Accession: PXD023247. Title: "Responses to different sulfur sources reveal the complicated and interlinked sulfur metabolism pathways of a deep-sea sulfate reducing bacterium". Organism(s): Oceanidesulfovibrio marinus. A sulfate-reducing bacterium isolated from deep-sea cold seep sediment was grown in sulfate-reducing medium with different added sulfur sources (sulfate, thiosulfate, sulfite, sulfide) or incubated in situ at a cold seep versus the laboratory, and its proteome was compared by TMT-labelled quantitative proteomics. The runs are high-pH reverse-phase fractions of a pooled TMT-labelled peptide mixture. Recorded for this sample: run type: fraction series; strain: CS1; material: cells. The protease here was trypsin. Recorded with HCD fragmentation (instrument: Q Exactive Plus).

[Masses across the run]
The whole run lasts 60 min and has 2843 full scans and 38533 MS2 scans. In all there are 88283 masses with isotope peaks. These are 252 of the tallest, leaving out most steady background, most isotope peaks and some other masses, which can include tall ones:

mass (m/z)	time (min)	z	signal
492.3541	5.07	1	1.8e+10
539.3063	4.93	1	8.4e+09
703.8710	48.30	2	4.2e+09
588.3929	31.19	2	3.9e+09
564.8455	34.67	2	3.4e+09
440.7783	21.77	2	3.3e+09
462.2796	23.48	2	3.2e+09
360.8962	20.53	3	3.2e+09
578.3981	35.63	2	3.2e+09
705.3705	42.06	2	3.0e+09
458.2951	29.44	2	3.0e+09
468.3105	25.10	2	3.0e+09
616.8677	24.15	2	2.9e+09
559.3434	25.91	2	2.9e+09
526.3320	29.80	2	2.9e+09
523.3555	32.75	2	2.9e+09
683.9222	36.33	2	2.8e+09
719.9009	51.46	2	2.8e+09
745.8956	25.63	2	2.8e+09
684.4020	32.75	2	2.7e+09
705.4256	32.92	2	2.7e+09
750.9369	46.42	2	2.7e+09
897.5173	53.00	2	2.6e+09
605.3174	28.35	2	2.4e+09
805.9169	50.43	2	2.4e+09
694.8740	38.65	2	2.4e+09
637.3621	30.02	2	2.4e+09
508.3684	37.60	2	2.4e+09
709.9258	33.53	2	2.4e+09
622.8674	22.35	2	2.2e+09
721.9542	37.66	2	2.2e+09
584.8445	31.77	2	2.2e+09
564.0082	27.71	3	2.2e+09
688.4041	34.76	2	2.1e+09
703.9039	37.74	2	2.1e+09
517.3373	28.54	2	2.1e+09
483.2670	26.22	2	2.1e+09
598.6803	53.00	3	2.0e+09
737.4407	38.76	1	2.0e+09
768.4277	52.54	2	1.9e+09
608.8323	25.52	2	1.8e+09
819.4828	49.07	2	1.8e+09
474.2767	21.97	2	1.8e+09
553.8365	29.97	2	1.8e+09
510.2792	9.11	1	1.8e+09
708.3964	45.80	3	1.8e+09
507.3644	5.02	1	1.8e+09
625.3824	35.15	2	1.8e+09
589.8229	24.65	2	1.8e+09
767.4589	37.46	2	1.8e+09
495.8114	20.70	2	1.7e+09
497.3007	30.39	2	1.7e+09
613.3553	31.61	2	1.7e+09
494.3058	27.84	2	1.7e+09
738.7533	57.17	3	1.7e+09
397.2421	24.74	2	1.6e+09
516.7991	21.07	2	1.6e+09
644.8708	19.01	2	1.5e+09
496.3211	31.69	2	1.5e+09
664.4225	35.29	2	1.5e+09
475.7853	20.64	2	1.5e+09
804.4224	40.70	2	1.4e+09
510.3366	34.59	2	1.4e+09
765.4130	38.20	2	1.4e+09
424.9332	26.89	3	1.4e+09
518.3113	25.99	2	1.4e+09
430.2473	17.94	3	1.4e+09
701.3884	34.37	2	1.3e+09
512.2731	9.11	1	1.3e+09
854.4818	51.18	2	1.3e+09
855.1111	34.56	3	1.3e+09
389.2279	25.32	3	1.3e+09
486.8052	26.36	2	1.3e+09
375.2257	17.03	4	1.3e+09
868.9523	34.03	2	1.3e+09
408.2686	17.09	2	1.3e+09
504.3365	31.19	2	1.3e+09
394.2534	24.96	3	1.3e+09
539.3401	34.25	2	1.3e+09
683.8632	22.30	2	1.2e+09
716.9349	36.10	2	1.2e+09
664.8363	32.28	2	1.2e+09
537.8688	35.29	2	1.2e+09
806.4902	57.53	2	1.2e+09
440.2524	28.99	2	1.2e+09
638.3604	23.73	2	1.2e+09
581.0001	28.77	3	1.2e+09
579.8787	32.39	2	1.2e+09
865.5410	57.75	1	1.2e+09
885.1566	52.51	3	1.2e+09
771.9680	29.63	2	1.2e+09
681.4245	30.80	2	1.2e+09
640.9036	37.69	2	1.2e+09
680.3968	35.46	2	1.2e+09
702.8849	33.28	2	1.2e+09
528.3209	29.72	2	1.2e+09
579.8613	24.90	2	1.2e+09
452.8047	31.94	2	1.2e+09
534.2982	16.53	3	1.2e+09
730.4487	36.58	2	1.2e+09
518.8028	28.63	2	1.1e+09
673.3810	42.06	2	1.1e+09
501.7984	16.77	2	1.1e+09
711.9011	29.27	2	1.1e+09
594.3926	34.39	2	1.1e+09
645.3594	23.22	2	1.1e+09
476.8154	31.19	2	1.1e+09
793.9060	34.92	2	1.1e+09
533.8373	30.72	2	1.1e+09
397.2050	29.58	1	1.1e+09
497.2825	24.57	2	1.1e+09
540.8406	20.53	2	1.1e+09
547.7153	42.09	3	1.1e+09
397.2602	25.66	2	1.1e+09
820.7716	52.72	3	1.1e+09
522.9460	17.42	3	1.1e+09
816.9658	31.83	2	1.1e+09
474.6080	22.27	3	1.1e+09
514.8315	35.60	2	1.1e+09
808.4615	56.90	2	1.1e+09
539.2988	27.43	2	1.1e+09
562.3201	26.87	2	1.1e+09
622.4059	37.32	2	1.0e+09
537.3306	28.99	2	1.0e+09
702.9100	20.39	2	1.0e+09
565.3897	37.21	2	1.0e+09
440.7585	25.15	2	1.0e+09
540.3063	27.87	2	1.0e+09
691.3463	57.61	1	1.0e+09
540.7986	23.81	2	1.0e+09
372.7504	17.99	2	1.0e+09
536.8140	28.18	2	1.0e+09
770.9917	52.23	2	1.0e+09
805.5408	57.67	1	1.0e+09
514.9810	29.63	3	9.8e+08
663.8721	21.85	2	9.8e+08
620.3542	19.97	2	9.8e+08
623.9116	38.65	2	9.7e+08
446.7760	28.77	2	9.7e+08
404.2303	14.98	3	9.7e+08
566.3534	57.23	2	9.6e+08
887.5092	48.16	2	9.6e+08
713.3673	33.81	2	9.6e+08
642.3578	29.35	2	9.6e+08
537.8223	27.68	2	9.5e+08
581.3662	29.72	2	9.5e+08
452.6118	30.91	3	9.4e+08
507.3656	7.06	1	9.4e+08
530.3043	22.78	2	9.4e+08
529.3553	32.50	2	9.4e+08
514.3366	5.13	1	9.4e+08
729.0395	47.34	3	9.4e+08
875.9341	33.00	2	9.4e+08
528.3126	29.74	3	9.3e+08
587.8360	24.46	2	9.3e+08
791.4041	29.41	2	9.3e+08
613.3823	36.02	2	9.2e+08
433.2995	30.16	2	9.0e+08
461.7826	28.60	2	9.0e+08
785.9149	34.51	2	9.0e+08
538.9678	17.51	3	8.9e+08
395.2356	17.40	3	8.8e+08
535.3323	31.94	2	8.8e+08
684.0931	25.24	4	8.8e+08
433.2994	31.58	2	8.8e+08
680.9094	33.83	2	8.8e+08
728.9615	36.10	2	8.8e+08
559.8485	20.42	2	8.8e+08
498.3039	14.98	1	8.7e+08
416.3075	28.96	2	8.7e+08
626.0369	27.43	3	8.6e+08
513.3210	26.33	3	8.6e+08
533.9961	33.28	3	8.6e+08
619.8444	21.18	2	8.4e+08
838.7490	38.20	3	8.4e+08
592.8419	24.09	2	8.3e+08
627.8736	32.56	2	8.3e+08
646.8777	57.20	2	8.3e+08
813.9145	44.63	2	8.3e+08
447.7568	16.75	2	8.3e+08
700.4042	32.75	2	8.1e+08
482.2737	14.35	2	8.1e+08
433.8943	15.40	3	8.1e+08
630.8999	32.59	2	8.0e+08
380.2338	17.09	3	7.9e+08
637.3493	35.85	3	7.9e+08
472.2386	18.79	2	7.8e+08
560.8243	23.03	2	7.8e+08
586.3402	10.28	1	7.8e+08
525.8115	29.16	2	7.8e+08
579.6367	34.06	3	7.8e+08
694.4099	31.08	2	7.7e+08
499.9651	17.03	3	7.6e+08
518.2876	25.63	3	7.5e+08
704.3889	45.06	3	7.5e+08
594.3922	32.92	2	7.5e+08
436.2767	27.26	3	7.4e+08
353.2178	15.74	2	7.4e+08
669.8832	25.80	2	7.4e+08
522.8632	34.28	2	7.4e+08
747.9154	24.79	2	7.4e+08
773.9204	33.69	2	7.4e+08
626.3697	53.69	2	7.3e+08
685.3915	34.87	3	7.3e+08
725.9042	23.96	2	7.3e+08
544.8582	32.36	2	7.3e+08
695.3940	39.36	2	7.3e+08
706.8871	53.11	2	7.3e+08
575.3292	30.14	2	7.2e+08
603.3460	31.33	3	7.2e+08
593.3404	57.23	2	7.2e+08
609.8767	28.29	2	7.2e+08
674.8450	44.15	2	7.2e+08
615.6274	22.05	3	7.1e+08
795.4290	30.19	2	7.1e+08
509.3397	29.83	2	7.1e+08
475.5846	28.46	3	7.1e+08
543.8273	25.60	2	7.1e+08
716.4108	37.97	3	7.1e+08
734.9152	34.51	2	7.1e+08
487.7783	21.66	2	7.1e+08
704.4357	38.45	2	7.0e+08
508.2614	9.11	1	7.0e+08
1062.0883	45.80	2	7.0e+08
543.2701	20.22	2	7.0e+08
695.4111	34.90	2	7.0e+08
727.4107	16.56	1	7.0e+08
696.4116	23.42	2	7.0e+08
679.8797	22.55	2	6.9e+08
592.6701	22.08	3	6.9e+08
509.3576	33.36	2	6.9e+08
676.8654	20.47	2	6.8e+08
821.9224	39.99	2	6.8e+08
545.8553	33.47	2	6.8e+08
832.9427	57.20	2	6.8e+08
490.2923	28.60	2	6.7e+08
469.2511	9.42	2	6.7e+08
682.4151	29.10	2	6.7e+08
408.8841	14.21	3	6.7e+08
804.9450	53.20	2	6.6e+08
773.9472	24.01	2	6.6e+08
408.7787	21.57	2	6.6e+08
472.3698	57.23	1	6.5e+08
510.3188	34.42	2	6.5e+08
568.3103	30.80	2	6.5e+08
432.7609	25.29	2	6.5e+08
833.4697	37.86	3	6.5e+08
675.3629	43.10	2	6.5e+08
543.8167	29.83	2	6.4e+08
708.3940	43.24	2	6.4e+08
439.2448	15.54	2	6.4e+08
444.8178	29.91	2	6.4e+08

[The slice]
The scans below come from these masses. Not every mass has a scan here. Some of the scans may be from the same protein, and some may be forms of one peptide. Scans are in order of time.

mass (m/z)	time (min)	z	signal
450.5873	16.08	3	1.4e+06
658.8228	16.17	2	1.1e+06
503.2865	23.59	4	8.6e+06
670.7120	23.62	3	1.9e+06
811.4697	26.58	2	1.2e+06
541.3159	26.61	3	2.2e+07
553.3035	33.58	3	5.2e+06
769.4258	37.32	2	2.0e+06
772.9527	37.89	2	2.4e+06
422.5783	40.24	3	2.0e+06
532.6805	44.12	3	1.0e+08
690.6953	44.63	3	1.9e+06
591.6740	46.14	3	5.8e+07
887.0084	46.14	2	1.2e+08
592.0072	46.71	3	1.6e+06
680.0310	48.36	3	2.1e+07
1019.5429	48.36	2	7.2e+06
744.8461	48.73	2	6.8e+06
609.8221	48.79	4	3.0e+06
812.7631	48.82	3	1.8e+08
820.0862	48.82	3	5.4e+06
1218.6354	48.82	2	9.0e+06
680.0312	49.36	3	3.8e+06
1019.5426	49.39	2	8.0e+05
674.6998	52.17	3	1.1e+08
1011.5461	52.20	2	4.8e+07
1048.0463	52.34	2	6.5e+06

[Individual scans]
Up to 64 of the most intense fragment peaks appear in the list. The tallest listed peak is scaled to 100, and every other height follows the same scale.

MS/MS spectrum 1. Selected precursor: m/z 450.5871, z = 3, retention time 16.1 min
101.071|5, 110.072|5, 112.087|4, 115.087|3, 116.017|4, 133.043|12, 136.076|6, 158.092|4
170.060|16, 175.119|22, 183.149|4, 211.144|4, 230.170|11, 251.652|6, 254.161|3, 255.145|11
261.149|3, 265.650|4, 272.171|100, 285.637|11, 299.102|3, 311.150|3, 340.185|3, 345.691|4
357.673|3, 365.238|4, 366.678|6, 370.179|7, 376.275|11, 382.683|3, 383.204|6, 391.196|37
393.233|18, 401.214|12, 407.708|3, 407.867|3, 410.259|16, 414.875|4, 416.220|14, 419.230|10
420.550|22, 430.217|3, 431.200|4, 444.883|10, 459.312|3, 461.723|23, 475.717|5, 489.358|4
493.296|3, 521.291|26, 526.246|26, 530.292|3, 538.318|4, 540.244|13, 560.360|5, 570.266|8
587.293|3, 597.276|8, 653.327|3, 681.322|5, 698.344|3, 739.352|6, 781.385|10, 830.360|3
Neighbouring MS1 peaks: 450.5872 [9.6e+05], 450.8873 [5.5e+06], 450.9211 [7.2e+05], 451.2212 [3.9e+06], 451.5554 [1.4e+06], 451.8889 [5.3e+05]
Annotation: 376.28 -> y1 +K(+229.16), 489.36 -> y2 +L, 393.23 -> b1 +(+229.16)-Y, 530.29 -> b2 +H, 265.65 -> b2++, 366.68 -> b4++ +SN(+0.98), 431.20 -> b5++ +E, 357.67 -> b4-H2O++, 365.24 -> a1, 110.07 -> imm H, 136.08 -> imm Y, 230.17 -> intact tag
Best hit: (+229.16)-YHSN(+0.98)ELK(+229.16)
Confidence: low, 60%
Other possibilities: none of these - low, 40%
Source protein: DNA-binding protein (DQK91_06515, A0A6P1ZJR2), if the peptide is right

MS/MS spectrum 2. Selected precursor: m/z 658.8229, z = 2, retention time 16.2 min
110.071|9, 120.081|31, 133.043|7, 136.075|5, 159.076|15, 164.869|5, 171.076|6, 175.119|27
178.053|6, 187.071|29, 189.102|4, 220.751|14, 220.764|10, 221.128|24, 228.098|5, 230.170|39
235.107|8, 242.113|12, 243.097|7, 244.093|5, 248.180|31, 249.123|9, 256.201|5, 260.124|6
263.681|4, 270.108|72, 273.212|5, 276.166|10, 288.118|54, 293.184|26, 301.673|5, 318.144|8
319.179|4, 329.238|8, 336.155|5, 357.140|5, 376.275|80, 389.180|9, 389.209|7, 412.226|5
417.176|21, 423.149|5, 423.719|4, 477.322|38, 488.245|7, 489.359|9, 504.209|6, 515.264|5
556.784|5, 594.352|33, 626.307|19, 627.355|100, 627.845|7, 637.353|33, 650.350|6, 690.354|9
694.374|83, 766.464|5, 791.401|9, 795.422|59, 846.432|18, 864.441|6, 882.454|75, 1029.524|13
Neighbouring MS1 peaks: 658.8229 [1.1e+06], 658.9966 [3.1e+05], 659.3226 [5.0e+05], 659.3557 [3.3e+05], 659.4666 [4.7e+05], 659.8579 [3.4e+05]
Annotation: 376.28 -> y1 +K(+229.16), 477.32 -> y2 +T, 637.35 -> y3 +C(+57.02), 694.37 -> y4 +G, 795.42 -> y5 +T, 882.45 -> y6 +S, 1029.52 -> y7 +F, 515.26 -> y7++, 187.07 -> b2 +DA, 288.12 -> b3 +T, 389.21 -> y5-H2O++, 864.44 -> y6-H2O, 556.78 -> y8-H2O++, 270.11 -> b3-H2O, 417.18 -> b4-H2O, 504.21 -> b5-H2O, 159.08 -> a2, 260.12 -> a3, 221.13 -> internal TF-CO, 235.11 -> internal FS, 249.12 -> internal TF, 318.14 -> internal TFS-H2O, 336.16 -> internal TFS, 120.08 -> imm F, 133.04 -> imm C(cam), 230.17 -> intact tag
Best hit: DATFSTGC(+57.02)TK(+229.16)
Confidence: very high, 99%
Other possibilities: -
Source protein: DUF89 family protein (DQK91_10205, A0A6P1ZHA8)

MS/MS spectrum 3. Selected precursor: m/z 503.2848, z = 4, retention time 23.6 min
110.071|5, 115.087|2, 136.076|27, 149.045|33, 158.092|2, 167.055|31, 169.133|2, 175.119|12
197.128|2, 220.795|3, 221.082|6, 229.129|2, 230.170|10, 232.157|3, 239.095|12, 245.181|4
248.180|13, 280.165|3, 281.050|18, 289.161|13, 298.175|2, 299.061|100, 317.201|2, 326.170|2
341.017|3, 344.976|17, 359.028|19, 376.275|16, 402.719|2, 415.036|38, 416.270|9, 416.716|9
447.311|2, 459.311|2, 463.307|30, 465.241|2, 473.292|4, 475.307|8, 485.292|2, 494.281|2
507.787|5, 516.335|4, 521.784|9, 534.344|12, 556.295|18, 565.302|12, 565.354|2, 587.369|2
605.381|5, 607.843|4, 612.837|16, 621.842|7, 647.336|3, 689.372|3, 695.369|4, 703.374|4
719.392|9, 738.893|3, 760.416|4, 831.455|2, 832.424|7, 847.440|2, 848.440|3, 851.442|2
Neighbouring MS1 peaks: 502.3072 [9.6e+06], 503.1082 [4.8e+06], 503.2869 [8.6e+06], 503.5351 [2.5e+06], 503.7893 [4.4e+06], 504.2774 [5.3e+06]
Annotation: 376.28 -> y1 +K(+229.16), 463.31 -> y2 +S, 232.16 -> y2++, 534.34 -> y3 +A, 605.38 -> y4 +A, 695.37 -> b4, 832.42 -> b5 +H, 416.72 -> b5++, 465.24 -> b6++ +P, 521.78 -> b7++ +I, 565.30 -> b8++ +S, 621.84 -> b9++ +L, 703.37 -> b10++ +Y, 738.89 -> b11++ +A, 516.34 -> y3-H2O, 587.37 -> y4-H2O, 556.30 -> b8-H2O++, 612.84 -> b9-H2O++, 280.17 -> internal PIS-H2O, 298.18 -> internal PIS, 110.07 -> imm H, 136.08 -> imm Y, 230.17 -> intact tag
Best hit: (+229.16)-HNVDHPISLYAASK(+229.16)
Confidence: very high, 99%
Other possibilities: -
Source protein: NAD-dependent epimerase (E8L03_14295, A0ABX6NK30)
Looks chimeric with: (+229.16)-SGSWLAR (2+), giving 175.12 -> y1, 647.34 -> b4, 689.37 -> y6, 760.42 -> b5, 831.46 -> b6

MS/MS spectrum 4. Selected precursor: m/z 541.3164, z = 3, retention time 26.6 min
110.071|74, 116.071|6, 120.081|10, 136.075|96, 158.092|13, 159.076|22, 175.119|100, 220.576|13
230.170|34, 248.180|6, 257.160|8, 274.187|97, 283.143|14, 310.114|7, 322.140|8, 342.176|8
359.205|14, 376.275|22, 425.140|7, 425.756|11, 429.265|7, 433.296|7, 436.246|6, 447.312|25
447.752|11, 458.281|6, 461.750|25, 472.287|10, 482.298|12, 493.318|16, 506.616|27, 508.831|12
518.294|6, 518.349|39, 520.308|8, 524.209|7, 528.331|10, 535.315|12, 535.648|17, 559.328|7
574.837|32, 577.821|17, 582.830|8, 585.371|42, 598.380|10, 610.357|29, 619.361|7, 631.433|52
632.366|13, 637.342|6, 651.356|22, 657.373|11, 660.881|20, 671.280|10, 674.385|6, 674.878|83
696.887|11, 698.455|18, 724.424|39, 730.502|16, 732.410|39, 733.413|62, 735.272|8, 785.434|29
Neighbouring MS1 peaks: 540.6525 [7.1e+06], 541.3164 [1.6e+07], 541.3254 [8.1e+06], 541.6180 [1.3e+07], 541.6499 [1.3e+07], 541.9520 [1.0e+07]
Annotation: 175.12 -> y1 +R, 359.21 -> y3 +PS, 472.29 -> y4 +I, 585.37 -> y5 +L, 698.46 -> y6 +I, 429.27 -> b2 +(+229.16)-QA, 528.33 -> b3 +V, 657.37 -> b4 +E, 785.43 -> b5 +Q, 461.75 -> b6++ +H, 518.29 -> b7++ +I, 574.84 -> b8++ +L, 158.09 -> y1-NH3, 342.18 -> y3-NH3, 110.07 -> imm H, 230.17 -> intact tag
Best hit: (+229.16)-QAVEQHILIPSR selected as M+2
Confidence: high, 90%
Other possibilities: -
Source protein: DUF89 family protein (DQK91_10205, A0A6P1ZHA8)

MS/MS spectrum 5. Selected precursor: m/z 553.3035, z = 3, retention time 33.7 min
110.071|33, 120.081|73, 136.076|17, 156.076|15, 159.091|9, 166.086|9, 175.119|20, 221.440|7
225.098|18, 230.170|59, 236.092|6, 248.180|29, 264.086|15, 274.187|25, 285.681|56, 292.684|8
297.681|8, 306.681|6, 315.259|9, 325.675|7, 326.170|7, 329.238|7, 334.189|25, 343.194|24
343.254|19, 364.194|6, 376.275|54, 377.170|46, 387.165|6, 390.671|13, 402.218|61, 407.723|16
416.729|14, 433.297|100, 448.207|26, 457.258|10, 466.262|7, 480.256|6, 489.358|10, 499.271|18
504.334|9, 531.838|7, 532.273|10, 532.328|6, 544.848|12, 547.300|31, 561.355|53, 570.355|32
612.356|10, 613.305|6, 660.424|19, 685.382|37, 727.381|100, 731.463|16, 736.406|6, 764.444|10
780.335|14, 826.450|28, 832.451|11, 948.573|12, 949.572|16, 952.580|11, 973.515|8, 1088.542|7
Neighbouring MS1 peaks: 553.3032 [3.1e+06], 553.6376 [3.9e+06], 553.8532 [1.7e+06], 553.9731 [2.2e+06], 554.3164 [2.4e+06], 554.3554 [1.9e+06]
Annotation: 376.28 -> y1 +K(+229.16), 433.30 -> y2 +G, 570.36 -> y3 +H, 285.68 -> y3++, 685.38 -> y4 +N(+0.98), 343.19 -> y4++, 832.45 -> y5 +F, 416.73 -> y5++, 466.26 -> y6++ +V, 402.22 -> b2 +(+229.16)-GD, 499.27 -> b3 +P, 612.36 -> b4 +I, 727.38 -> b5 +D, 826.45 -> b6 +V, 973.52 -> b7 +F, 1088.54 -> b8 +N(+0.98), 613.31 -> b9++ +H, 547.30 -> p-H2O+++, 326.17 -> internal DPI, 110.07 -> imm H, 120.08 -> imm F, 230.17 -> intact tag
Best hit: (+229.16)-GDPIDVFN(+0.98)HGK(+229.16)
Confidence: very high, 99%
Other possibilities: -
Source protein: NAD-dependent epimerase (E8L03_14295, A0ABX6NK30)

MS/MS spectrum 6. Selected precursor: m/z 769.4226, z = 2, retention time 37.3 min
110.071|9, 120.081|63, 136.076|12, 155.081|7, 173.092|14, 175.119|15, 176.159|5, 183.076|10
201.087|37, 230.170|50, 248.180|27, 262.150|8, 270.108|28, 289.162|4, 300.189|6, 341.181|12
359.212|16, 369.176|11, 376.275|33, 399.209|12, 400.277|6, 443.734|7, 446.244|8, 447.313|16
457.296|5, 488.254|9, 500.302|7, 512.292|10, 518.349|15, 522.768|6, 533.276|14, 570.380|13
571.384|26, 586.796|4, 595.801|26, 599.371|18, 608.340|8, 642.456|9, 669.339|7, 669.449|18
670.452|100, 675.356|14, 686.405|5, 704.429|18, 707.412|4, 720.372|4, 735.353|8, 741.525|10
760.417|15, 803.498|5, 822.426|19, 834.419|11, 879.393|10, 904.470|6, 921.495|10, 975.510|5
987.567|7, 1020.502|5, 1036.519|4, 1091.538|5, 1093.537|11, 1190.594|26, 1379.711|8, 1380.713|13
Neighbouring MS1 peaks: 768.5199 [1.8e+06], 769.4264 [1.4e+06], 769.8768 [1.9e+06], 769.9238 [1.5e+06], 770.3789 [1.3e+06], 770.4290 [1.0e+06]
Annotation: 376.28 -> y1 +K(+229.16), 447.31 -> y2 +A, 518.35 -> y3 +A, 704.43 -> y4 +W, 803.50 -> y5 +V, 359.21 -> b1 +(+229.16)-E, 446.24 -> b2 +S, 533.28 -> b3 +S, 735.35 -> b4 +W(+15.99), 834.42 -> b5 +V, 1020.50 -> b6 +W, 1091.54 -> b7 +A, 760.42 -> p-H2O++, 230.17 -> intact tag
Best hit: (+229.16)-ESSW(+15.99)VWAAK(+229.16)
Confidence: high, 90%
Other possibilities: -
Source protein: Deoxyhypusine synthase (DQK91_21460, A0A6P1ZAN3)

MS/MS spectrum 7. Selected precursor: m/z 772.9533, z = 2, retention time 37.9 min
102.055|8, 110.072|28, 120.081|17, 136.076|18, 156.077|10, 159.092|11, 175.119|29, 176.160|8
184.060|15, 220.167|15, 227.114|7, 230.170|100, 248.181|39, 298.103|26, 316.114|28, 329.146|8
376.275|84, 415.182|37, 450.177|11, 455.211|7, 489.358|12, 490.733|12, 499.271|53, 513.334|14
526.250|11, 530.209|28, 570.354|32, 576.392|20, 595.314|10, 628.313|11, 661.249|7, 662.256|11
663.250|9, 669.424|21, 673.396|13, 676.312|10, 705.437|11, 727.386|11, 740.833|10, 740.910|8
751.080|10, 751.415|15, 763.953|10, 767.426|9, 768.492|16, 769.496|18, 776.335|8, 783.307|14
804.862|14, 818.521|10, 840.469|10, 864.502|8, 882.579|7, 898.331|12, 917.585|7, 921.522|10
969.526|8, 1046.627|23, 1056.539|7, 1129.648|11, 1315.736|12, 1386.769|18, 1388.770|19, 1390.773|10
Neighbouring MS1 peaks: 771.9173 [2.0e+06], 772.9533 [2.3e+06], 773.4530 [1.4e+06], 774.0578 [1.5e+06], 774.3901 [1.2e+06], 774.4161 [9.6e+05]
Annotation: 376.28 -> y1 +K(+229.16), 489.36 -> y2 +I, 576.39 -> y3 +S, 705.44 -> y4 +E, 818.52 -> y5 +I, 917.59 -> y6 +V, 1046.63 -> y7 +E, 499.27 -> b3 +(+229.16)-PGD, 628.31 -> b4 +E, 727.39 -> b5 +V, 840.47 -> b6 +I, 1056.54 -> b8 +ES, 763.95 -> p-H2O++, 102.06 -> imm E, 230.17 -> intact tag
Best hit: (+229.16)-PGDEVIESIK(+229.16)
Confidence: very high, 99%
Other possibilities: -
Source protein: DNA-binding protein (DQK91_06515, A0A6P1ZJR2)

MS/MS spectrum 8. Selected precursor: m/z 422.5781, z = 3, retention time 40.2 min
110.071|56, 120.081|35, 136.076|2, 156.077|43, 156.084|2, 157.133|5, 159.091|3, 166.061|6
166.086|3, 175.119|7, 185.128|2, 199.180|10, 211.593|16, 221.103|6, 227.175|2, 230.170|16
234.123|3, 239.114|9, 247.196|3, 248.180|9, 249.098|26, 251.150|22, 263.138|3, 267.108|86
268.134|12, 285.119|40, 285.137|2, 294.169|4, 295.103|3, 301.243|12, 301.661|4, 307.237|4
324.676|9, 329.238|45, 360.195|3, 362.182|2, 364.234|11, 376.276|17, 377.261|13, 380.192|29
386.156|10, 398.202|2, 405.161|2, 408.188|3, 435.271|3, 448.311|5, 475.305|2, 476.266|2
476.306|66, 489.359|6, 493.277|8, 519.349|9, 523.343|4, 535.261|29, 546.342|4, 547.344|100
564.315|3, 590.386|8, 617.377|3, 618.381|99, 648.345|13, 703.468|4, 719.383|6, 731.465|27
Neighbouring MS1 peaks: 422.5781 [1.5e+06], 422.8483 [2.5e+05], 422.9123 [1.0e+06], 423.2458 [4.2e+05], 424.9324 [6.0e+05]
Annotation: 156.08 -> y1 +H, 285.12 -> y2 +E, 211.59 -> y3++ +H, 535.26 -> y4 +I, 268.13 -> y4++, 648.35 -> y5 +L, 324.68 -> y5++, 719.38 -> y6 +A, 360.20 -> y6++, 329.24 -> b1 +(+229.16)-V, 476.31 -> b2 +F, 547.34 -> b3 +A, 618.38 -> b4 +A, 731.47 -> b5 +L, 267.11 -> y2-H2O, 301.24 -> a1, 448.31 -> a2, 519.35 -> a3, 590.39 -> a4, 703.47 -> a5, 157.13 -> internal AL-CO, 185.13 -> internal AL, 199.18 -> internal LI-CO, 227.18 -> internal LI, 251.15 -> internal IH, 362.18 -> internal IHE-H2O, 364.23 -> internal LIH, 380.19 -> internal IHE, 435.27 -> internal ALIH, 493.28 -> internal LIHE, 110.07 -> imm H, 120.08 -> imm F, 230.17 -> intact tag
Best hit: (+229.16)-VFAALIHEH
Confidence: very high, 99%
Other possibilities: -
Source protein: DUF89 family protein (DQK91_10205, A0A6P1ZHA8)

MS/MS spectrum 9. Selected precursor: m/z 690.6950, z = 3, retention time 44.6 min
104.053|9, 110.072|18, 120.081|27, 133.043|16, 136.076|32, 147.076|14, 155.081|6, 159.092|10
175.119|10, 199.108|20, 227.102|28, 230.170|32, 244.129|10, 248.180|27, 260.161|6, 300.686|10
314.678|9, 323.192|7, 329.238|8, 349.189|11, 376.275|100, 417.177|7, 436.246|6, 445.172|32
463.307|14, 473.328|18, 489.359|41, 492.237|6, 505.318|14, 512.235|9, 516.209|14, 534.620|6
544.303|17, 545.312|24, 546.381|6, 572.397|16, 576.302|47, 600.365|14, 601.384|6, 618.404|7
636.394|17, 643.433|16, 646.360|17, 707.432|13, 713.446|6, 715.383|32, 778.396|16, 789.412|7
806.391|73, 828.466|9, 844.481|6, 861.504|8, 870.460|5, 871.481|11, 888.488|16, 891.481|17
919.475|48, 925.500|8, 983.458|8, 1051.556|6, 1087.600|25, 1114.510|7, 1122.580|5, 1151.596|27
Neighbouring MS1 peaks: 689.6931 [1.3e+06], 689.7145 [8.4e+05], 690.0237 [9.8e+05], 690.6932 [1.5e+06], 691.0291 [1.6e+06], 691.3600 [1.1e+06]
Annotation: 376.28 -> y1 +K(+229.16), 489.36 -> y2 +L, 636.39 -> y3 +M(+15.99), 707.43 -> y4 +A, 925.50 -> y5 +W(+31.99), 1151.60 -> y7 +PE, 576.30 -> y7++, 329.24 -> b1 +(+229.16)-V, 545.31 -> b3 +TD, 646.36 -> b4 +T, 806.39 -> b5 +C(+57.02), 919.48 -> b6 +I, 572.40 -> y3-CH4SO, 643.43 -> y4-CH4SO, 861.50 -> y5-CH4SO, 1087.60 -> y7-CH4SO, 544.30 -> y7-CH4SO++, 778.40 -> a5, 891.48 -> a6, 445.17 -> internal PEW(+31.99), 516.21 -> internal PEW(+31.99)A, 104.05 -> imm M, 133.04 -> imm C(cam), 159.09 -> imm W, 230.17 -> intact tag
Best hit: (+229.16)-VTDTC(+57.02)IPEW(+31.99)AM(+15.99)LK(+229.16)
Confidence: high, 90%
Other possibilities: -
Source protein: Deoxyhypusine synthase (DQK91_21460, A0A6P1ZAN3)

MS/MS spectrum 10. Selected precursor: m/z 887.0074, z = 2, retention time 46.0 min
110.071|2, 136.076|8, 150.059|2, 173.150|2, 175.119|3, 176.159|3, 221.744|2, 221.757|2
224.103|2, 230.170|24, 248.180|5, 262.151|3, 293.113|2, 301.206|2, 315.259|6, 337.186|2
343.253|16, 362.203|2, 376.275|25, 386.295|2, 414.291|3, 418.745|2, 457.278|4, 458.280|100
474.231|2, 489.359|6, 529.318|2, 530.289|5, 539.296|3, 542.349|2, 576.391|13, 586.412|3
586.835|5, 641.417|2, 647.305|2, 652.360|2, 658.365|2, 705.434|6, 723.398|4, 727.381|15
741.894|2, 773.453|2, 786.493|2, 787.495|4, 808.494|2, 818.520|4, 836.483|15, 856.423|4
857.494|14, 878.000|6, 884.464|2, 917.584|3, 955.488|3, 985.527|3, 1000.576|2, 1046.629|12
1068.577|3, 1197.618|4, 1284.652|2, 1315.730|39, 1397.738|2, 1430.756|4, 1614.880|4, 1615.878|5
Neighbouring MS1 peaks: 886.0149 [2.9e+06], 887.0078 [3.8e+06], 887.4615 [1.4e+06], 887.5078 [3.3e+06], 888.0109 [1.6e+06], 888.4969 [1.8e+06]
Compared with scan 7, the neutral mass is about 228.11 Da heavier. The peaks in common include that scan's y1, y2, y3, y4, y5, y6 and y7. Shifted by that mass: that scan's b3 to 727.38 (b5 here), b4 to 856.42 (b6 here), b5 to 955.49 (b7 here), b6 to 1068.58 (b8 here), b8 to 1284.65 (b10 here).
Annotation: 376.28 -> y1 +K(+229.16), 489.36 -> y2 +I, 576.39 -> y3 +S, 705.43 -> y4 +E, 818.52 -> y5 +I, 917.58 -> y6 +V, 1046.63 -> y7 +E, 1315.73 -> y10 +PGD, 658.37 -> y10++, 1430.76 -> y11 +D, 343.25 -> b1 +(+229.16)-L, 458.28 -> b2 +D, 727.38 -> b5 +PGD, 856.42 -> b6 +E, 955.49 -> b7 +V, 1068.58 -> b8 +I, 1197.62 -> b9 +E, 1284.65 -> b10 +S, 1397.74 -> b11 +I, 315.26 -> a1, 878.00 -> p-H2O++, 230.17 -> intact tag
Best hit: (+229.16)-LDPGDEVIESIK(+229.16)
Confidence: very high, 99%
Other possibilities: -
Source protein: DNA-binding protein (DQK91_06515, A0A6P1ZJR2)

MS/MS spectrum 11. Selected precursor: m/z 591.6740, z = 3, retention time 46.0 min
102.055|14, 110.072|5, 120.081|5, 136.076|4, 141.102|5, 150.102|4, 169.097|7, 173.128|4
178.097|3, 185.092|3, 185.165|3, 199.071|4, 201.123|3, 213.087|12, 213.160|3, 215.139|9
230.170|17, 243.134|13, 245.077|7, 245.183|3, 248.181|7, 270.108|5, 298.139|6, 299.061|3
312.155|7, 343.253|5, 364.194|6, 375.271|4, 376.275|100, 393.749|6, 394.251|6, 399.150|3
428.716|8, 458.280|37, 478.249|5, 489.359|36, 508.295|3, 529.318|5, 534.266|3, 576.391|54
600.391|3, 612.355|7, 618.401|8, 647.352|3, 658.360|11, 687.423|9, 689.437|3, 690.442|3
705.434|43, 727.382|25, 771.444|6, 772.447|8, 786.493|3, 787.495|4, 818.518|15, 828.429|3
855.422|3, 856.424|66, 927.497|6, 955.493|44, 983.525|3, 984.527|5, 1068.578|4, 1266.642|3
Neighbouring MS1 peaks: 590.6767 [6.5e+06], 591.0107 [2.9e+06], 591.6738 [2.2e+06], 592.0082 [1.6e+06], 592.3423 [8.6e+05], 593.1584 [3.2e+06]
The same neutral mass as scan 10, at another charge and at about the same time. Shared peaks include that scan's b6, b7, b8, y1, y2, y3, y4 and y5.
Annotation: 376.28 -> y1 +K(+229.16), 489.36 -> y2 +I, 245.18 -> y2++, 576.39 -> y3 +S, 705.43 -> y4 +E, 818.52 -> y5 +I, 343.25 -> b1 +(+229.16)-L, 458.28 -> b2 +D, 612.36 -> b4 +PG, 727.38 -> b5 +D, 856.42 -> b6 +E, 955.49 -> b7 +V, 1068.58 -> b8 +I, 687.42 -> y4-H2O, 1266.64 -> b10-H2O, 828.43 -> a6, 927.50 -> a7, 173.13 -> internal SI-CO, 185.09 -> internal DP-CO, 185.17 -> internal VI-CO, 201.12 -> internal SI, 213.09 -> internal DP, 213.16 -> internal VI, 215.14 -> internal IE-CO, 243.13 -> internal IE, 245.08 -> internal DE, 270.11 -> internal DPG, 399.15 -> internal PGDE, 102.06 -> imm E, 230.17 -> intact tag
Best hit: (+229.16)-LDPGDEVIESIK(+229.16)
Confidence: very high, 99%
Other possibilities: -
Source protein: DNA-binding protein (DQK91_06515, A0A6P1ZJR2)

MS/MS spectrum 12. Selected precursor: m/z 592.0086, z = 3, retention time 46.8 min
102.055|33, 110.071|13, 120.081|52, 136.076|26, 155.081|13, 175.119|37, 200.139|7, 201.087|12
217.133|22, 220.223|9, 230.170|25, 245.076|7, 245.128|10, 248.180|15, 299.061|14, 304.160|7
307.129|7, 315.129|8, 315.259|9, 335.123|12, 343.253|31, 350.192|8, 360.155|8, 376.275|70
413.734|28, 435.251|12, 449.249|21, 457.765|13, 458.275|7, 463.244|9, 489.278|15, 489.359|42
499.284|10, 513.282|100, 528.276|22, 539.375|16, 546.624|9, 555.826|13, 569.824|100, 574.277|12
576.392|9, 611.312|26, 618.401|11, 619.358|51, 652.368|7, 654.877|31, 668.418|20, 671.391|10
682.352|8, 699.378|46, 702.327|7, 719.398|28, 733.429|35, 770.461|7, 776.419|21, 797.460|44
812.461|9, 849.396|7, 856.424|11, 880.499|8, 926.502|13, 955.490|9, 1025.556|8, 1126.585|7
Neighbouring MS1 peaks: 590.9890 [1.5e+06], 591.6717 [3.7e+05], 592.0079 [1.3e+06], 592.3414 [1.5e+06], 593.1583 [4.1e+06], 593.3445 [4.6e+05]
Annotation: 376.28 -> y1 +K(+229.16), 489.36 -> y2 +I, 576.39 -> y3 +S, 343.25 -> b1 +(+229.16)-L, 856.42 -> b6, 955.49 -> b7 +V, 315.26 -> a1, 102.06 -> imm E, 230.17 -> intact tag
Best hit: (+229.16)-LDPGDEVIESIK(+229.16) selected as M+1
Confidence: high, 90%
Other possibilities: -
Source protein: DNA-binding protein (DQK91_06515, A0A6P1ZJR2)

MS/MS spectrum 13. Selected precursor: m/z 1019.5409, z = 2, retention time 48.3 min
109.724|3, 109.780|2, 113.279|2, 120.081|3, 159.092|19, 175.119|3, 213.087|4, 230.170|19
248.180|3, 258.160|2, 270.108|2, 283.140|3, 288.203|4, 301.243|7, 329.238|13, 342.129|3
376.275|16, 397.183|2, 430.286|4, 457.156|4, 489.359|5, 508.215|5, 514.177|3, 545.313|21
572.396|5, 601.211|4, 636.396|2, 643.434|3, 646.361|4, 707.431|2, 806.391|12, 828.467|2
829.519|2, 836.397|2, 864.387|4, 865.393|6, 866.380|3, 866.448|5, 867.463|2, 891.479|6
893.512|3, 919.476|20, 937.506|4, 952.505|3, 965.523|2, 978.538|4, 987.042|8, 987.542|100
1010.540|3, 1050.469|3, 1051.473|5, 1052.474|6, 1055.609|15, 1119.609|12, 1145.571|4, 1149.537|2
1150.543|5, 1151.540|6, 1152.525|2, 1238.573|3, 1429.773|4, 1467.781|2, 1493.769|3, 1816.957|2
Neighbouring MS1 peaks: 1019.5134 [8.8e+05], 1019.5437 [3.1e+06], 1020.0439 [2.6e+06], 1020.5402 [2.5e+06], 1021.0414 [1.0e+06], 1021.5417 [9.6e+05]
Relative to scan 9, the neutral mass is about 32.00 Da lighter. Shared peaks include scan 9's b3, b4, b5, b6, y1, y2, y3 and y4. Shifted by that mass: that scan's y5 to 893.51, y7 to 1119.61.
Annotation: 376.28 -> y1 +K(+229.16), 489.36 -> y2 +L, 636.40 -> y3 +M(+15.99), 707.43 -> y4 +A, 893.51 -> y5 +W, 1119.61 -> y7 +PE, 1493.77 -> y10 +TC(+57.02)I, 329.24 -> b1 +(+229.16)-V, 430.29 -> b2 +T, 545.31 -> b3 +D, 646.36 -> b4 +T, 806.39 -> b5 +C(+57.02), 919.48 -> b6 +I, 1145.57 -> b8 +PE, 572.40 -> y3-CH4SO, 643.43 -> y4-CH4SO, 829.52 -> y5-CH4SO, 1055.61 -> y7-CH4SO, 1429.77 -> y10-CH4SO, 301.24 -> a1, 891.48 -> a6, 987.54 -> p-CH4SO++, 1010.54 -> p-H2O++, 159.09 -> imm W, 230.17 -> intact tag
Best hit: (+229.16)-VTDTC(+57.02)IPEWAM(+15.99)LK(+229.16)
Confidence: very high, 99%
Other possibilities: -
Source protein: Deoxyhypusine synthase (DQK91_21460, A0A6P1ZAN3)

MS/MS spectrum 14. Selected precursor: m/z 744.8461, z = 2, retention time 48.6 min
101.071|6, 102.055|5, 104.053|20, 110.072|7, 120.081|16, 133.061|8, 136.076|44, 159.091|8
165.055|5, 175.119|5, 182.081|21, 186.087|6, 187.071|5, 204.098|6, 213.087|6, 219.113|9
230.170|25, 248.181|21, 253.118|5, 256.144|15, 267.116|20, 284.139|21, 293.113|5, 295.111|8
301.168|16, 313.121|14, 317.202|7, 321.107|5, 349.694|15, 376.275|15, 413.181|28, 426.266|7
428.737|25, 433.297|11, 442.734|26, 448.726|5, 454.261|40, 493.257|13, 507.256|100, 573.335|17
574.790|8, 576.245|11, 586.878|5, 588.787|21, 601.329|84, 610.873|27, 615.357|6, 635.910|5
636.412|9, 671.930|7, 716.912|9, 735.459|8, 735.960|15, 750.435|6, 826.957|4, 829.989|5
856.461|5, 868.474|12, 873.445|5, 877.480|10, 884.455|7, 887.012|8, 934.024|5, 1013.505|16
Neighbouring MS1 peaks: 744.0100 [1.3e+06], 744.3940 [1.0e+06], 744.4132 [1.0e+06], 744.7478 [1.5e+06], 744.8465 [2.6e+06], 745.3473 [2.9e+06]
Annotation: 182.08 -> y1 +Y, 313.12 -> y2 +M, 317.20 -> b1 +(+229.16)-S, 454.26 -> b2 +H, 601.33 -> b3 +F, 349.69 -> b4++ +P, 884.46 -> b5 +W, 442.73 -> b5++, 1013.51 -> b6 +E, 507.26 -> b6++, 588.79 -> b7++ +Y, 295.11 -> y2-H2O, 426.27 -> a2, 573.34 -> a3, 856.46 -> a5, 256.14 -> internal PW-CO, 284.14 -> internal PW, 293.11 -> internal EY, 413.18 -> internal PWE, 576.25 -> internal PWEY, 102.06 -> imm E, 104.05 -> imm M, 110.07 -> imm H, 120.08 -> imm F, 136.08 -> imm Y, 159.09 -> imm W, 230.17 -> intact tag
Best hit: (+229.16)-SHFPWEYMY
Confidence: very high, 99%
Other possibilities: -
Source protein: Deoxyhypusine synthase (DQK91_21460, A0A6P1ZAN3)

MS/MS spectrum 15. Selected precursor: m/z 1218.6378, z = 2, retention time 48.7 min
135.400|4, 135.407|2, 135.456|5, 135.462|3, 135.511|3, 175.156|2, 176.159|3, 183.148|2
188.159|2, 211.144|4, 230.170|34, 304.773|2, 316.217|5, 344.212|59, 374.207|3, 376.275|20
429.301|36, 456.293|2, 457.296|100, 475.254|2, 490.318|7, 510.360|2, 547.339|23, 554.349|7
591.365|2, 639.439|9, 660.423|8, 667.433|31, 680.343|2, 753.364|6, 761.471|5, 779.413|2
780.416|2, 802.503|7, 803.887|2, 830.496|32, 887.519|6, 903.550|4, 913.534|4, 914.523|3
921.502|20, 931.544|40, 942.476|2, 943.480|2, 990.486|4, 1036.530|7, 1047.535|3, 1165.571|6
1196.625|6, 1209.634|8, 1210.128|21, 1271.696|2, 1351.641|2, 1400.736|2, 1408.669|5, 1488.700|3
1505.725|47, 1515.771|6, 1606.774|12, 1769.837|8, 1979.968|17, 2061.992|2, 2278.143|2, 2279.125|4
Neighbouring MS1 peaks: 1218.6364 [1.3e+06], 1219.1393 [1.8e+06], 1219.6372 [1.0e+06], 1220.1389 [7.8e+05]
Annotation: 376.28 -> y1 +K(+229.16), 490.32 -> y2 +N, 547.34 -> y3 +G, 660.42 -> y4 +L, 761.47 -> y5 +T, 921.50 -> y6 +C(+57.02), 1036.53 -> y7 +D, 1165.57 -> y8 +E, 1351.64 -> y9 +W, 1408.67 -> y10 +G, 1505.73 -> y11 +P, 753.36 -> y11++, 1606.77 -> y12 +T, 803.89 -> y12++, 1769.84 -> y13 +Y, 1979.97 -> y15 +PI, 990.49 -> y15++, 344.21 -> b1 +(+229.16)-N, 457.30 -> b2 +L, 554.35 -> b3 +P, 667.43 -> b4 +I, 830.50 -> b5 +Y, 931.54 -> b6 +T, 1271.70 -> b9 +PGW, 1400.74 -> b10 +E, 1515.77 -> b11 +D, 1488.70 -> y11-NH3, 913.53 -> b6-H2O, 914.52 -> b6-NH3, 316.22 -> a1, 429.30 -> a2, 639.44 -> a4, 802.50 -> a5, 903.55 -> a6, 1209.63 -> p-H2O++, 1210.13 -> p-NH3++, 183.15 -> internal LP-CO, 211.14 -> internal LP, 374.21 -> internal PIY, 475.25 -> internal PIYT, 230.17 -> intact tag
Best hit: (+229.16)-NLPIYTPGWEDC(+57.02)TLGNK(+229.16)
Confidence: very high, 99%
Other possibilities: -
Source protein: Deoxyhypusine synthase (DQK91_21460, A0A6P1ZAN3)

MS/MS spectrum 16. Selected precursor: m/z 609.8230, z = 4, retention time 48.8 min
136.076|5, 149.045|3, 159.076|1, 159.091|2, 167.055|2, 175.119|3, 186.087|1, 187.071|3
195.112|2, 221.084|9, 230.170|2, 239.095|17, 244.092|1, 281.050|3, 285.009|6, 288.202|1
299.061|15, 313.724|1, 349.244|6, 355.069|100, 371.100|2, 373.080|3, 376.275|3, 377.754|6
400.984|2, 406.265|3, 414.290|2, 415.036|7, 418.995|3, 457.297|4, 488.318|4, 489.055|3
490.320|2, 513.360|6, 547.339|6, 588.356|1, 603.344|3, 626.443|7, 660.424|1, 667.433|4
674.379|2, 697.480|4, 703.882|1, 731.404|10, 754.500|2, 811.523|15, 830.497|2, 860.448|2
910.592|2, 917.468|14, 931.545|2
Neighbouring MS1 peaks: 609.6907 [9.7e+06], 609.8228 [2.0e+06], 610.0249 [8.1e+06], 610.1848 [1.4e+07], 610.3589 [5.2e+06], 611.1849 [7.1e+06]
The same neutral mass as scan 15, at another charge and at about the same time. Recurring here: that scan's b2, b4, b5, b6, y1, y2, y3 and y4.
Annotation: 376.28 -> y1 +K(+229.16), 490.32 -> y2 +N, 547.34 -> y3 +G, 660.42 -> y4 +L, 457.30 -> b2 +(+229.16)-NL, 667.43 -> b4 +PI, 830.50 -> b5 +Y, 931.55 -> b6 +T, 136.08 -> imm Y, 159.09 -> imm W, 230.17 -> intact tag
Best hit: (+229.16)-NLPIYTPGWEDC(+57.02)TLGNK(+229.16)
Confidence: high, 90%
Other possibilities: -
Source protein: Deoxyhypusine synthase (DQK91_21460, A0A6P1ZAN3)
Looks chimeric with: (+229.16)-AIVLAGGVGEGADSLLR (3+), giving 175.12 -> y1, 288.20 -> y2, 414.29 -> b2, 488.32 -> y4, 513.36 -> b3, 603.34 -> y5, 626.44 -> b4, 674.38 -> y6, 697.48 -> b5, 731.40 -> y7, 754.50 -> b6, 811.52 -> b7, 860.45 -> y8, 910.59 -> b8, 917.47 -> y9

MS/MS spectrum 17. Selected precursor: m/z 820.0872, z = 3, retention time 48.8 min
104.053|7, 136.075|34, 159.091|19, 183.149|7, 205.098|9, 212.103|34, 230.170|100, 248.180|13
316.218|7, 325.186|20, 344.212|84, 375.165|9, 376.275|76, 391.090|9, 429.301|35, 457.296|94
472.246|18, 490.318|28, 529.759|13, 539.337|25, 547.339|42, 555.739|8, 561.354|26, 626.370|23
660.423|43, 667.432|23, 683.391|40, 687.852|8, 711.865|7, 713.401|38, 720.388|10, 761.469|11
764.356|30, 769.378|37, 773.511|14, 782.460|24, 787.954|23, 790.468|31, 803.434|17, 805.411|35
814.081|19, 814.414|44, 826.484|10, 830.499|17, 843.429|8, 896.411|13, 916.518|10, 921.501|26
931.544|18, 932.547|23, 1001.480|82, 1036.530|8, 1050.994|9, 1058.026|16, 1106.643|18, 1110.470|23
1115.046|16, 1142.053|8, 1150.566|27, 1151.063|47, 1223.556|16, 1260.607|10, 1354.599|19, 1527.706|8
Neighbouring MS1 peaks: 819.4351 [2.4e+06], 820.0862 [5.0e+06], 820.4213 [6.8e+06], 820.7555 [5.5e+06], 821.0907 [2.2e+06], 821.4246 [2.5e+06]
Compared with scan 16, the neutral mass is about 21.98 Da heavier. The peaks in common include scan 16's b2, b4, b5, b6, y1, y2, y3 and y4.
Annotation: 376.28 -> y1 +K(+229.16), 490.32 -> y2 +N, 547.34 -> y3 +G, 660.42 -> y4 +L, 761.47 -> y5 +T, 921.50 -> y6 +C(+57.02), 1036.53 -> y7 +D, 1527.71 -> y11, 764.36 -> y11++, 896.41 -> y13++ +YT, 1001.48 -> y15++ +PI, 1058.03 -> y16++ +L, 344.21 -> b1 +(+229.16)-N, 457.30 -> b2 +L, 667.43 -> b4 +PI, 830.50 -> b5 +Y, 931.54 -> b6 +T, 316.22 -> a1, 429.30 -> a2, 814.08 -> p-H2O+++, 814.41 -> p-NH3+++, 136.08 -> imm Y, 159.09 -> imm W, 230.17 -> intact tag
Best hit: (+229.16)-NLPIYTPGWEDC(+57.02)TLGNK(+229.16) + a sodium ion in place of a proton (+21.982 Da) (site open)
Confidence: high, 90%
Other possibilities: -
Source protein: Deoxyhypusine synthase (DQK91_21460, A0A6P1ZAN3)

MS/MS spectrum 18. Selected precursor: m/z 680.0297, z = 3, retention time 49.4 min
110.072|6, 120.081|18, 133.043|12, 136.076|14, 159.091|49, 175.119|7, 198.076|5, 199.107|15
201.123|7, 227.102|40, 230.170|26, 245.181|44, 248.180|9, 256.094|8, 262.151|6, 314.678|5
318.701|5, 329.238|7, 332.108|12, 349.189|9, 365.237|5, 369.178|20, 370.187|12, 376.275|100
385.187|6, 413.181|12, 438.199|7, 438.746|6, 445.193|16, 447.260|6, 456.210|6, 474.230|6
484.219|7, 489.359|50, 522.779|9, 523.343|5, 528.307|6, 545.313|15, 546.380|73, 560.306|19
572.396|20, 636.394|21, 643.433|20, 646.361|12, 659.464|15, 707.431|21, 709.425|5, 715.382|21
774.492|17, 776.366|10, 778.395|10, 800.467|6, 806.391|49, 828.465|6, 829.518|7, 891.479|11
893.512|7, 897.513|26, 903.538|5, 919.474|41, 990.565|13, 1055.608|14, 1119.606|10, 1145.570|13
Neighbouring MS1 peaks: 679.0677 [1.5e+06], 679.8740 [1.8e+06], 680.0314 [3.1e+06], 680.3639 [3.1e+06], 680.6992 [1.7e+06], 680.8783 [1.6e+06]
Same neutral mass as scan 13, in a different charge state. Shared peaks include scan 13's b6, b8, y1, y2, y3, y4, y5 and y7.
Annotation: 376.28 -> y1 +K(+229.16), 489.36 -> y2 +L, 245.18 -> y2++, 636.39 -> y3 +M(+15.99), 318.70 -> y3++, 707.43 -> y4 +A, 893.51 -> y5 +W, 447.26 -> y5++, 1119.61 -> y7 +PE, 560.31 -> y7++, 329.24 -> b1 +(+229.16)-V, 545.31 -> b3 +TD, 646.36 -> b4 +T, 806.39 -> b5 +C(+57.02), 919.47 -> b6 +I, 1145.57 -> b8 +PE, 572.40 -> y3-CH4SO, 643.43 -> y4-CH4SO, 829.52 -> y5-CH4SO, 438.75 -> y5-NH3++, 1055.61 -> y7-CH4SO, 528.31 -> y7-CH4SO++, 778.40 -> a5, 891.48 -> a6, 199.11 -> internal PE-CO, 227.10 -> internal PE, 413.18 -> internal PEW, 484.22 -> internal PEWA, 133.04 -> imm C(cam), 159.09 -> imm W, 230.17 -> intact tag
Best hit: (+229.16)-VTDTC(+57.02)IPEWAM(+15.99)LK(+229.16)
Confidence: very high, 99%
Other possibilities: -
Source protein: Deoxyhypusine synthase (DQK91_21460, A0A6P1ZAN3)

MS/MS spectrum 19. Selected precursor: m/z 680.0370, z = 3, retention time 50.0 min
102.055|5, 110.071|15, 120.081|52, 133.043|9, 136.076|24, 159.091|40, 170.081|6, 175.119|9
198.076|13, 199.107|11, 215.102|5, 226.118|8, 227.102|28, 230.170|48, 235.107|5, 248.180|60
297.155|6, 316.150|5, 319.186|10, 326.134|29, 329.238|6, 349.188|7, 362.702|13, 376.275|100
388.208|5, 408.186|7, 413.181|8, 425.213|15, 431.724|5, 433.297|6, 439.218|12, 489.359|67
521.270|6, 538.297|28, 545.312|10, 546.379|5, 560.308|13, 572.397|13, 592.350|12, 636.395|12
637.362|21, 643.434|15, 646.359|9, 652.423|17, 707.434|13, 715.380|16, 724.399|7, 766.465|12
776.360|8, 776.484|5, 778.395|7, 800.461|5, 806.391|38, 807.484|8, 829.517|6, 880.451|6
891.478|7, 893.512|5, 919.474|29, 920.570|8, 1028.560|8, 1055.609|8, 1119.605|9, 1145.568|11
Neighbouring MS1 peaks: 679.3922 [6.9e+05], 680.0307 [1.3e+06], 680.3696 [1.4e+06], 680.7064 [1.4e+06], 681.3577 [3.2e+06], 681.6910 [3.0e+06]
Same precursor as scan 18. Shared peaks include that scan's b8, y1, y2, y3, y4, y5, y7 and y7++.
Annotation: 376.28 -> y1 +K(+229.16), 489.36 -> y2 +L, 636.40 -> y3 +M(+15.99), 707.43 -> y4 +A, 893.51 -> y5 +W, 1119.61 -> y7 +PE, 560.31 -> y7++, 329.24 -> b1 +(+229.16)-V, 545.31 -> b3 +TD, 646.36 -> b4 +T, 806.39 -> b5 +C(+57.02), 919.47 -> b6 +I, 1145.57 -> b8 +PE, 572.40 -> y3-CH4SO, 643.43 -> y4-CH4SO, 829.52 -> y5-CH4SO, 1055.61 -> y7-CH4SO, 778.40 -> a5, 891.48 -> a6, 413.18 -> internal PEW, 102.06 -> imm E, 133.04 -> imm C(cam), 159.09 -> imm W, 230.17 -> intact tag
Best hit: (+229.16)-VTDTC(+57.02)IPEWAM(+15.99)LK(+229.16)
Confidence: high, 90%
Other possibilities: -
Source protein: Deoxyhypusine synthase (DQK91_21460, A0A6P1ZAN3)

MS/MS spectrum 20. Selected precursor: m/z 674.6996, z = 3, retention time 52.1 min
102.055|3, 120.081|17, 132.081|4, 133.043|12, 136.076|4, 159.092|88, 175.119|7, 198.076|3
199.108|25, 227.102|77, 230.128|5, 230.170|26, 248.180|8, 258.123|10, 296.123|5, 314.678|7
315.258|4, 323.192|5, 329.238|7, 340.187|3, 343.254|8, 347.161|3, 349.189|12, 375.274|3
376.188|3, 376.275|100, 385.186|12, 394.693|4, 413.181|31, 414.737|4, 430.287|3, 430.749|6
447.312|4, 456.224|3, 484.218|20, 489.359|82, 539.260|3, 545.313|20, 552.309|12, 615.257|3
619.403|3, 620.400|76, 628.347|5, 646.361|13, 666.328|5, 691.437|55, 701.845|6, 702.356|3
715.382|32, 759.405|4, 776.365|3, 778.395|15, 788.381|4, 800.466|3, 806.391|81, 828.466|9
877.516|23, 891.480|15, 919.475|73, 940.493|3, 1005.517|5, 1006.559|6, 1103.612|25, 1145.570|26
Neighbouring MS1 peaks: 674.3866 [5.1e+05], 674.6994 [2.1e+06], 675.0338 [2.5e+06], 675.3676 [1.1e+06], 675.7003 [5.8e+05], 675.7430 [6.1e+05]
Against scan 13, the neutral mass is about 15.99 Da lighter. The peaks in common include scan 13's b2, b3, b4, b5, b6, b8, y1 and y2. Moved by the same mass: scan 13's y3 to 620.40, y4 to 691.44, y5 to 877.52, y7 to 1103.61.
Annotation: 376.28 -> y1 +K(+229.16), 489.36 -> y2 +L, 620.40 -> y3 +M, 691.44 -> y4 +A, 877.52 -> y5 +W, 1006.56 -> y6 +E, 1103.61 -> y7 +P, 552.31 -> y7++, 329.24 -> b1 +(+229.16)-V, 430.29 -> b2 +T, 545.31 -> b3 +D, 646.36 -> b4 +T, 806.39 -> b5 +C(+57.02), 919.48 -> b6 +I, 1145.57 -> b8 +PE, 430.75 -> y5-NH3++, 628.35 -> b4-H2O, 788.38 -> b5-H2O, 778.40 -> a5, 891.48 -> a6, 199.11 -> internal PE-CO, 227.10 -> internal PE, 230.13 -> internal WA-CO, 258.12 -> internal WA, 340.19 -> internal IPE, 413.18 -> internal PEW, 484.22 -> internal PEWA, 615.26 -> internal PEWAM, 102.06 -> imm E, 133.04 -> imm C(cam), 159.09 -> imm W, 230.17 -> intact tag
Best hit: (+229.16)-VTDTC(+57.02)IPEWAMLK(+229.16)
Confidence: very high, 99%
Other possibilities: -
Source protein: Deoxyhypusine synthase (DQK91_21460, A0A6P1ZAN3)

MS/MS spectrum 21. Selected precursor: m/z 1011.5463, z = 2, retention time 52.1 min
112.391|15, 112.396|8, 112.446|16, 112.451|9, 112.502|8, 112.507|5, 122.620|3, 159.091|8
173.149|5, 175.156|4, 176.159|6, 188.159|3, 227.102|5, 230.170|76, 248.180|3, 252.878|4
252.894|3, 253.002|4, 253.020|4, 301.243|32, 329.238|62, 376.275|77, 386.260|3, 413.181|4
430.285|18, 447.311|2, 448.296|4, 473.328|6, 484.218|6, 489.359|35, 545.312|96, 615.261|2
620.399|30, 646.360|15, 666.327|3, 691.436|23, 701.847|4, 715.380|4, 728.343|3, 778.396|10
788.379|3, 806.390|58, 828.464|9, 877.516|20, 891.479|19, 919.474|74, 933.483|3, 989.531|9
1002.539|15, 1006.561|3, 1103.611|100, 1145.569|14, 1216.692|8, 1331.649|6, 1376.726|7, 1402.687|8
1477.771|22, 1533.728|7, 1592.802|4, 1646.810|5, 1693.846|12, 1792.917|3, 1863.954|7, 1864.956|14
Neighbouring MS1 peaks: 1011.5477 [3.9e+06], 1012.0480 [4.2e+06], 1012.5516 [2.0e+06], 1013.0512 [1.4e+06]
The same neutral mass as scan 20, at another charge and at about the same time. The peaks in common include that scan's b8, y1, y2, y3, y4, y5, y6 and y7.
Annotation: 376.28 -> y1 +K(+229.16), 489.36 -> y2 +L, 620.40 -> y3 +M, 691.44 -> y4 +A, 877.52 -> y5 +W, 1006.56 -> y6 +E, 1103.61 -> y7 +P, 1216.69 -> y8 +I, 1376.73 -> y9 +C(+57.02), 1477.77 -> y10 +T, 1592.80 -> y11 +D, 1693.85 -> y12 +T, 329.24 -> b1 +(+229.16)-V, 430.29 -> b2 +T, 545.31 -> b3 +D, 646.36 -> b4 +T, 806.39 -> b5 +C(+57.02), 919.47 -> b6 +I, 1145.57 -> b8 +PE, 1331.65 -> b9 +W, 1402.69 -> b10 +A, 1533.73 -> b11 +M, 1646.81 -> b12 +L, 989.53 -> y6-NH3, 788.38 -> b5-H2O, 301.24 -> a1, 778.40 -> a5, 891.48 -> a6, 1002.54 -> p-H2O++, 227.10 -> internal PE, 413.18 -> internal PEW, 484.22 -> internal PEWA, 615.26 -> internal PEWAM, 728.34 -> internal PEWAML, 159.09 -> imm W, 230.17 -> intact tag
Best hit: (+229.16)-VTDTC(+57.02)IPEWAMLK(+229.16)
Confidence: very high, 99%
Other possibilities: -
Source protein: Deoxyhypusine synthase (DQK91_21460, A0A6P1ZAN3)

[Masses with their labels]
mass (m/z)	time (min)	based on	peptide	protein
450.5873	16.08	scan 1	(+229.16)-YHSN(+0.98)ELK(+229.16) (uncertain)	DNA-binding protein (A0A6P1ZJR2), if the peptide is right
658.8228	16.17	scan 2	DATFSTGC(+57.02)TK(+229.16)	DUF89 family protein (A0A6P1ZHA8)
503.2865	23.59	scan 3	(+229.16)-HNVDHPISLYAASK(+229.16)	NAD-dependent epimerase (A0ABX6NK30)
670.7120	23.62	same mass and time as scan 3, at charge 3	(+229.16)-HNVDHPISLYAASK(+229.16)	NAD-dependent epimerase (A0ABX6NK30)
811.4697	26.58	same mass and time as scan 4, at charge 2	(+229.16)-QAVEQHILIPSR selected as M+2	DUF89 family protein (A0A6P1ZHA8)
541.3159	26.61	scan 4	(+229.16)-QAVEQHILIPSR selected as M+2	DUF89 family protein (A0A6P1ZHA8)
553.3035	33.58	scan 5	(+229.16)-GDPIDVFN(+0.98)HGK(+229.16)	NAD-dependent epimerase (A0ABX6NK30)
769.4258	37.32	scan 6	(+229.16)-ESSW(+15.99)VWAAK(+229.16)	Deoxyhypusine synthase (A0A6P1ZAN3)
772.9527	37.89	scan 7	(+229.16)-PGDEVIESIK(+229.16)	DNA-binding protein (A0A6P1ZJR2)
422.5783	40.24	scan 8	(+229.16)-VFAALIHEH	DUF89 family protein (A0A6P1ZHA8)
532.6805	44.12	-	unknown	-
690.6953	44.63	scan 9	(+229.16)-VTDTC(+57.02)IPEW(+31.99)AM(+15.99)LK(+229.16)	Deoxyhypusine synthase (A0A6P1ZAN3)
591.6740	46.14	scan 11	(+229.16)-LDPGDEVIESIK(+229.16)	DNA-binding protein (A0A6P1ZJR2)
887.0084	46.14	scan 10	(+229.16)-LDPGDEVIESIK(+229.16)	DNA-binding protein (A0A6P1ZJR2)
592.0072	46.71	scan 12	(+229.16)-LDPGDEVIESIK(+229.16) selected as M+1	DNA-binding protein (A0A6P1ZJR2)
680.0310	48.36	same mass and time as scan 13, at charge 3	(+229.16)-VTDTC(+57.02)IPEWAM(+15.99)LK(+229.16)	Deoxyhypusine synthase (A0A6P1ZAN3)
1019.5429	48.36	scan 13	(+229.16)-VTDTC(+57.02)IPEWAM(+15.99)LK(+229.16)	Deoxyhypusine synthase (A0A6P1ZAN3)
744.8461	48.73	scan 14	(+229.16)-SHFPWEYMY	Deoxyhypusine synthase (A0A6P1ZAN3)
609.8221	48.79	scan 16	(+229.16)-NLPIYTPGWEDC(+57.02)TLGNK(+229.16)	Deoxyhypusine synthase (A0A6P1ZAN3)
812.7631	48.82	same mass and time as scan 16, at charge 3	(+229.16)-NLPIYTPGWEDC(+57.02)TLGNK(+229.16)	Deoxyhypusine synthase (A0A6P1ZAN3)
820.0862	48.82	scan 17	(+229.16)-NLPIYTPGWEDC(+57.02)TLGNK(+229.16), carrying a sodium ion in place of a proton (+21.982 Da) at an undetermined site	Deoxyhypusine synthase (A0A6P1ZAN3)
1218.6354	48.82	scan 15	(+229.16)-NLPIYTPGWEDC(+57.02)TLGNK(+229.16)	Deoxyhypusine synthase (A0A6P1ZAN3)
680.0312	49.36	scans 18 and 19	(+229.16)-VTDTC(+57.02)IPEWAM(+15.99)LK(+229.16)	Deoxyhypusine synthase (A0A6P1ZAN3)
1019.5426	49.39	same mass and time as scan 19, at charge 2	(+229.16)-VTDTC(+57.02)IPEWAM(+15.99)LK(+229.16)	Deoxyhypusine synthase (A0A6P1ZAN3)
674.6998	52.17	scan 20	(+229.16)-VTDTC(+57.02)IPEWAMLK(+229.16)	Deoxyhypusine synthase (A0A6P1ZAN3)
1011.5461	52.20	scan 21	(+229.16)-VTDTC(+57.02)IPEWAMLK(+229.16)	Deoxyhypusine synthase (A0A6P1ZAN3)
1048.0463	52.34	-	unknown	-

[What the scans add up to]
- Scans 2, 4 and 8: 3 peptides of DUF89 family protein (DQK91_10205, A0A6P1ZHA8). These scans cover residues 92-100, 120-131 and 532-541 of its 585 residues.
- Scans 3 and 5: 2 peptides of NAD-dependent epimerase (E8L03_14295, A0ABX6NK30). These scans cover residues 144-157 and 204-214 of its 336 residues.
- Scans 6, 9, 13, 14, 15, 16, 17, 18, 19, 20 and 21: 4 peptides of Deoxyhypusine synthase (DQK91_21460, A0A6P1ZAN3). These scans cover residues 111-123, 141-149, 166-174 and 177-193 of its 323 residues.
- Scans 7, 10, 11 and 12: 2 peptides of DNA-binding protein (DQK91_06515, A0A6P1ZJR2). These scans cover residues 14-25 of its 139 residues. Scan 1 may belong here too.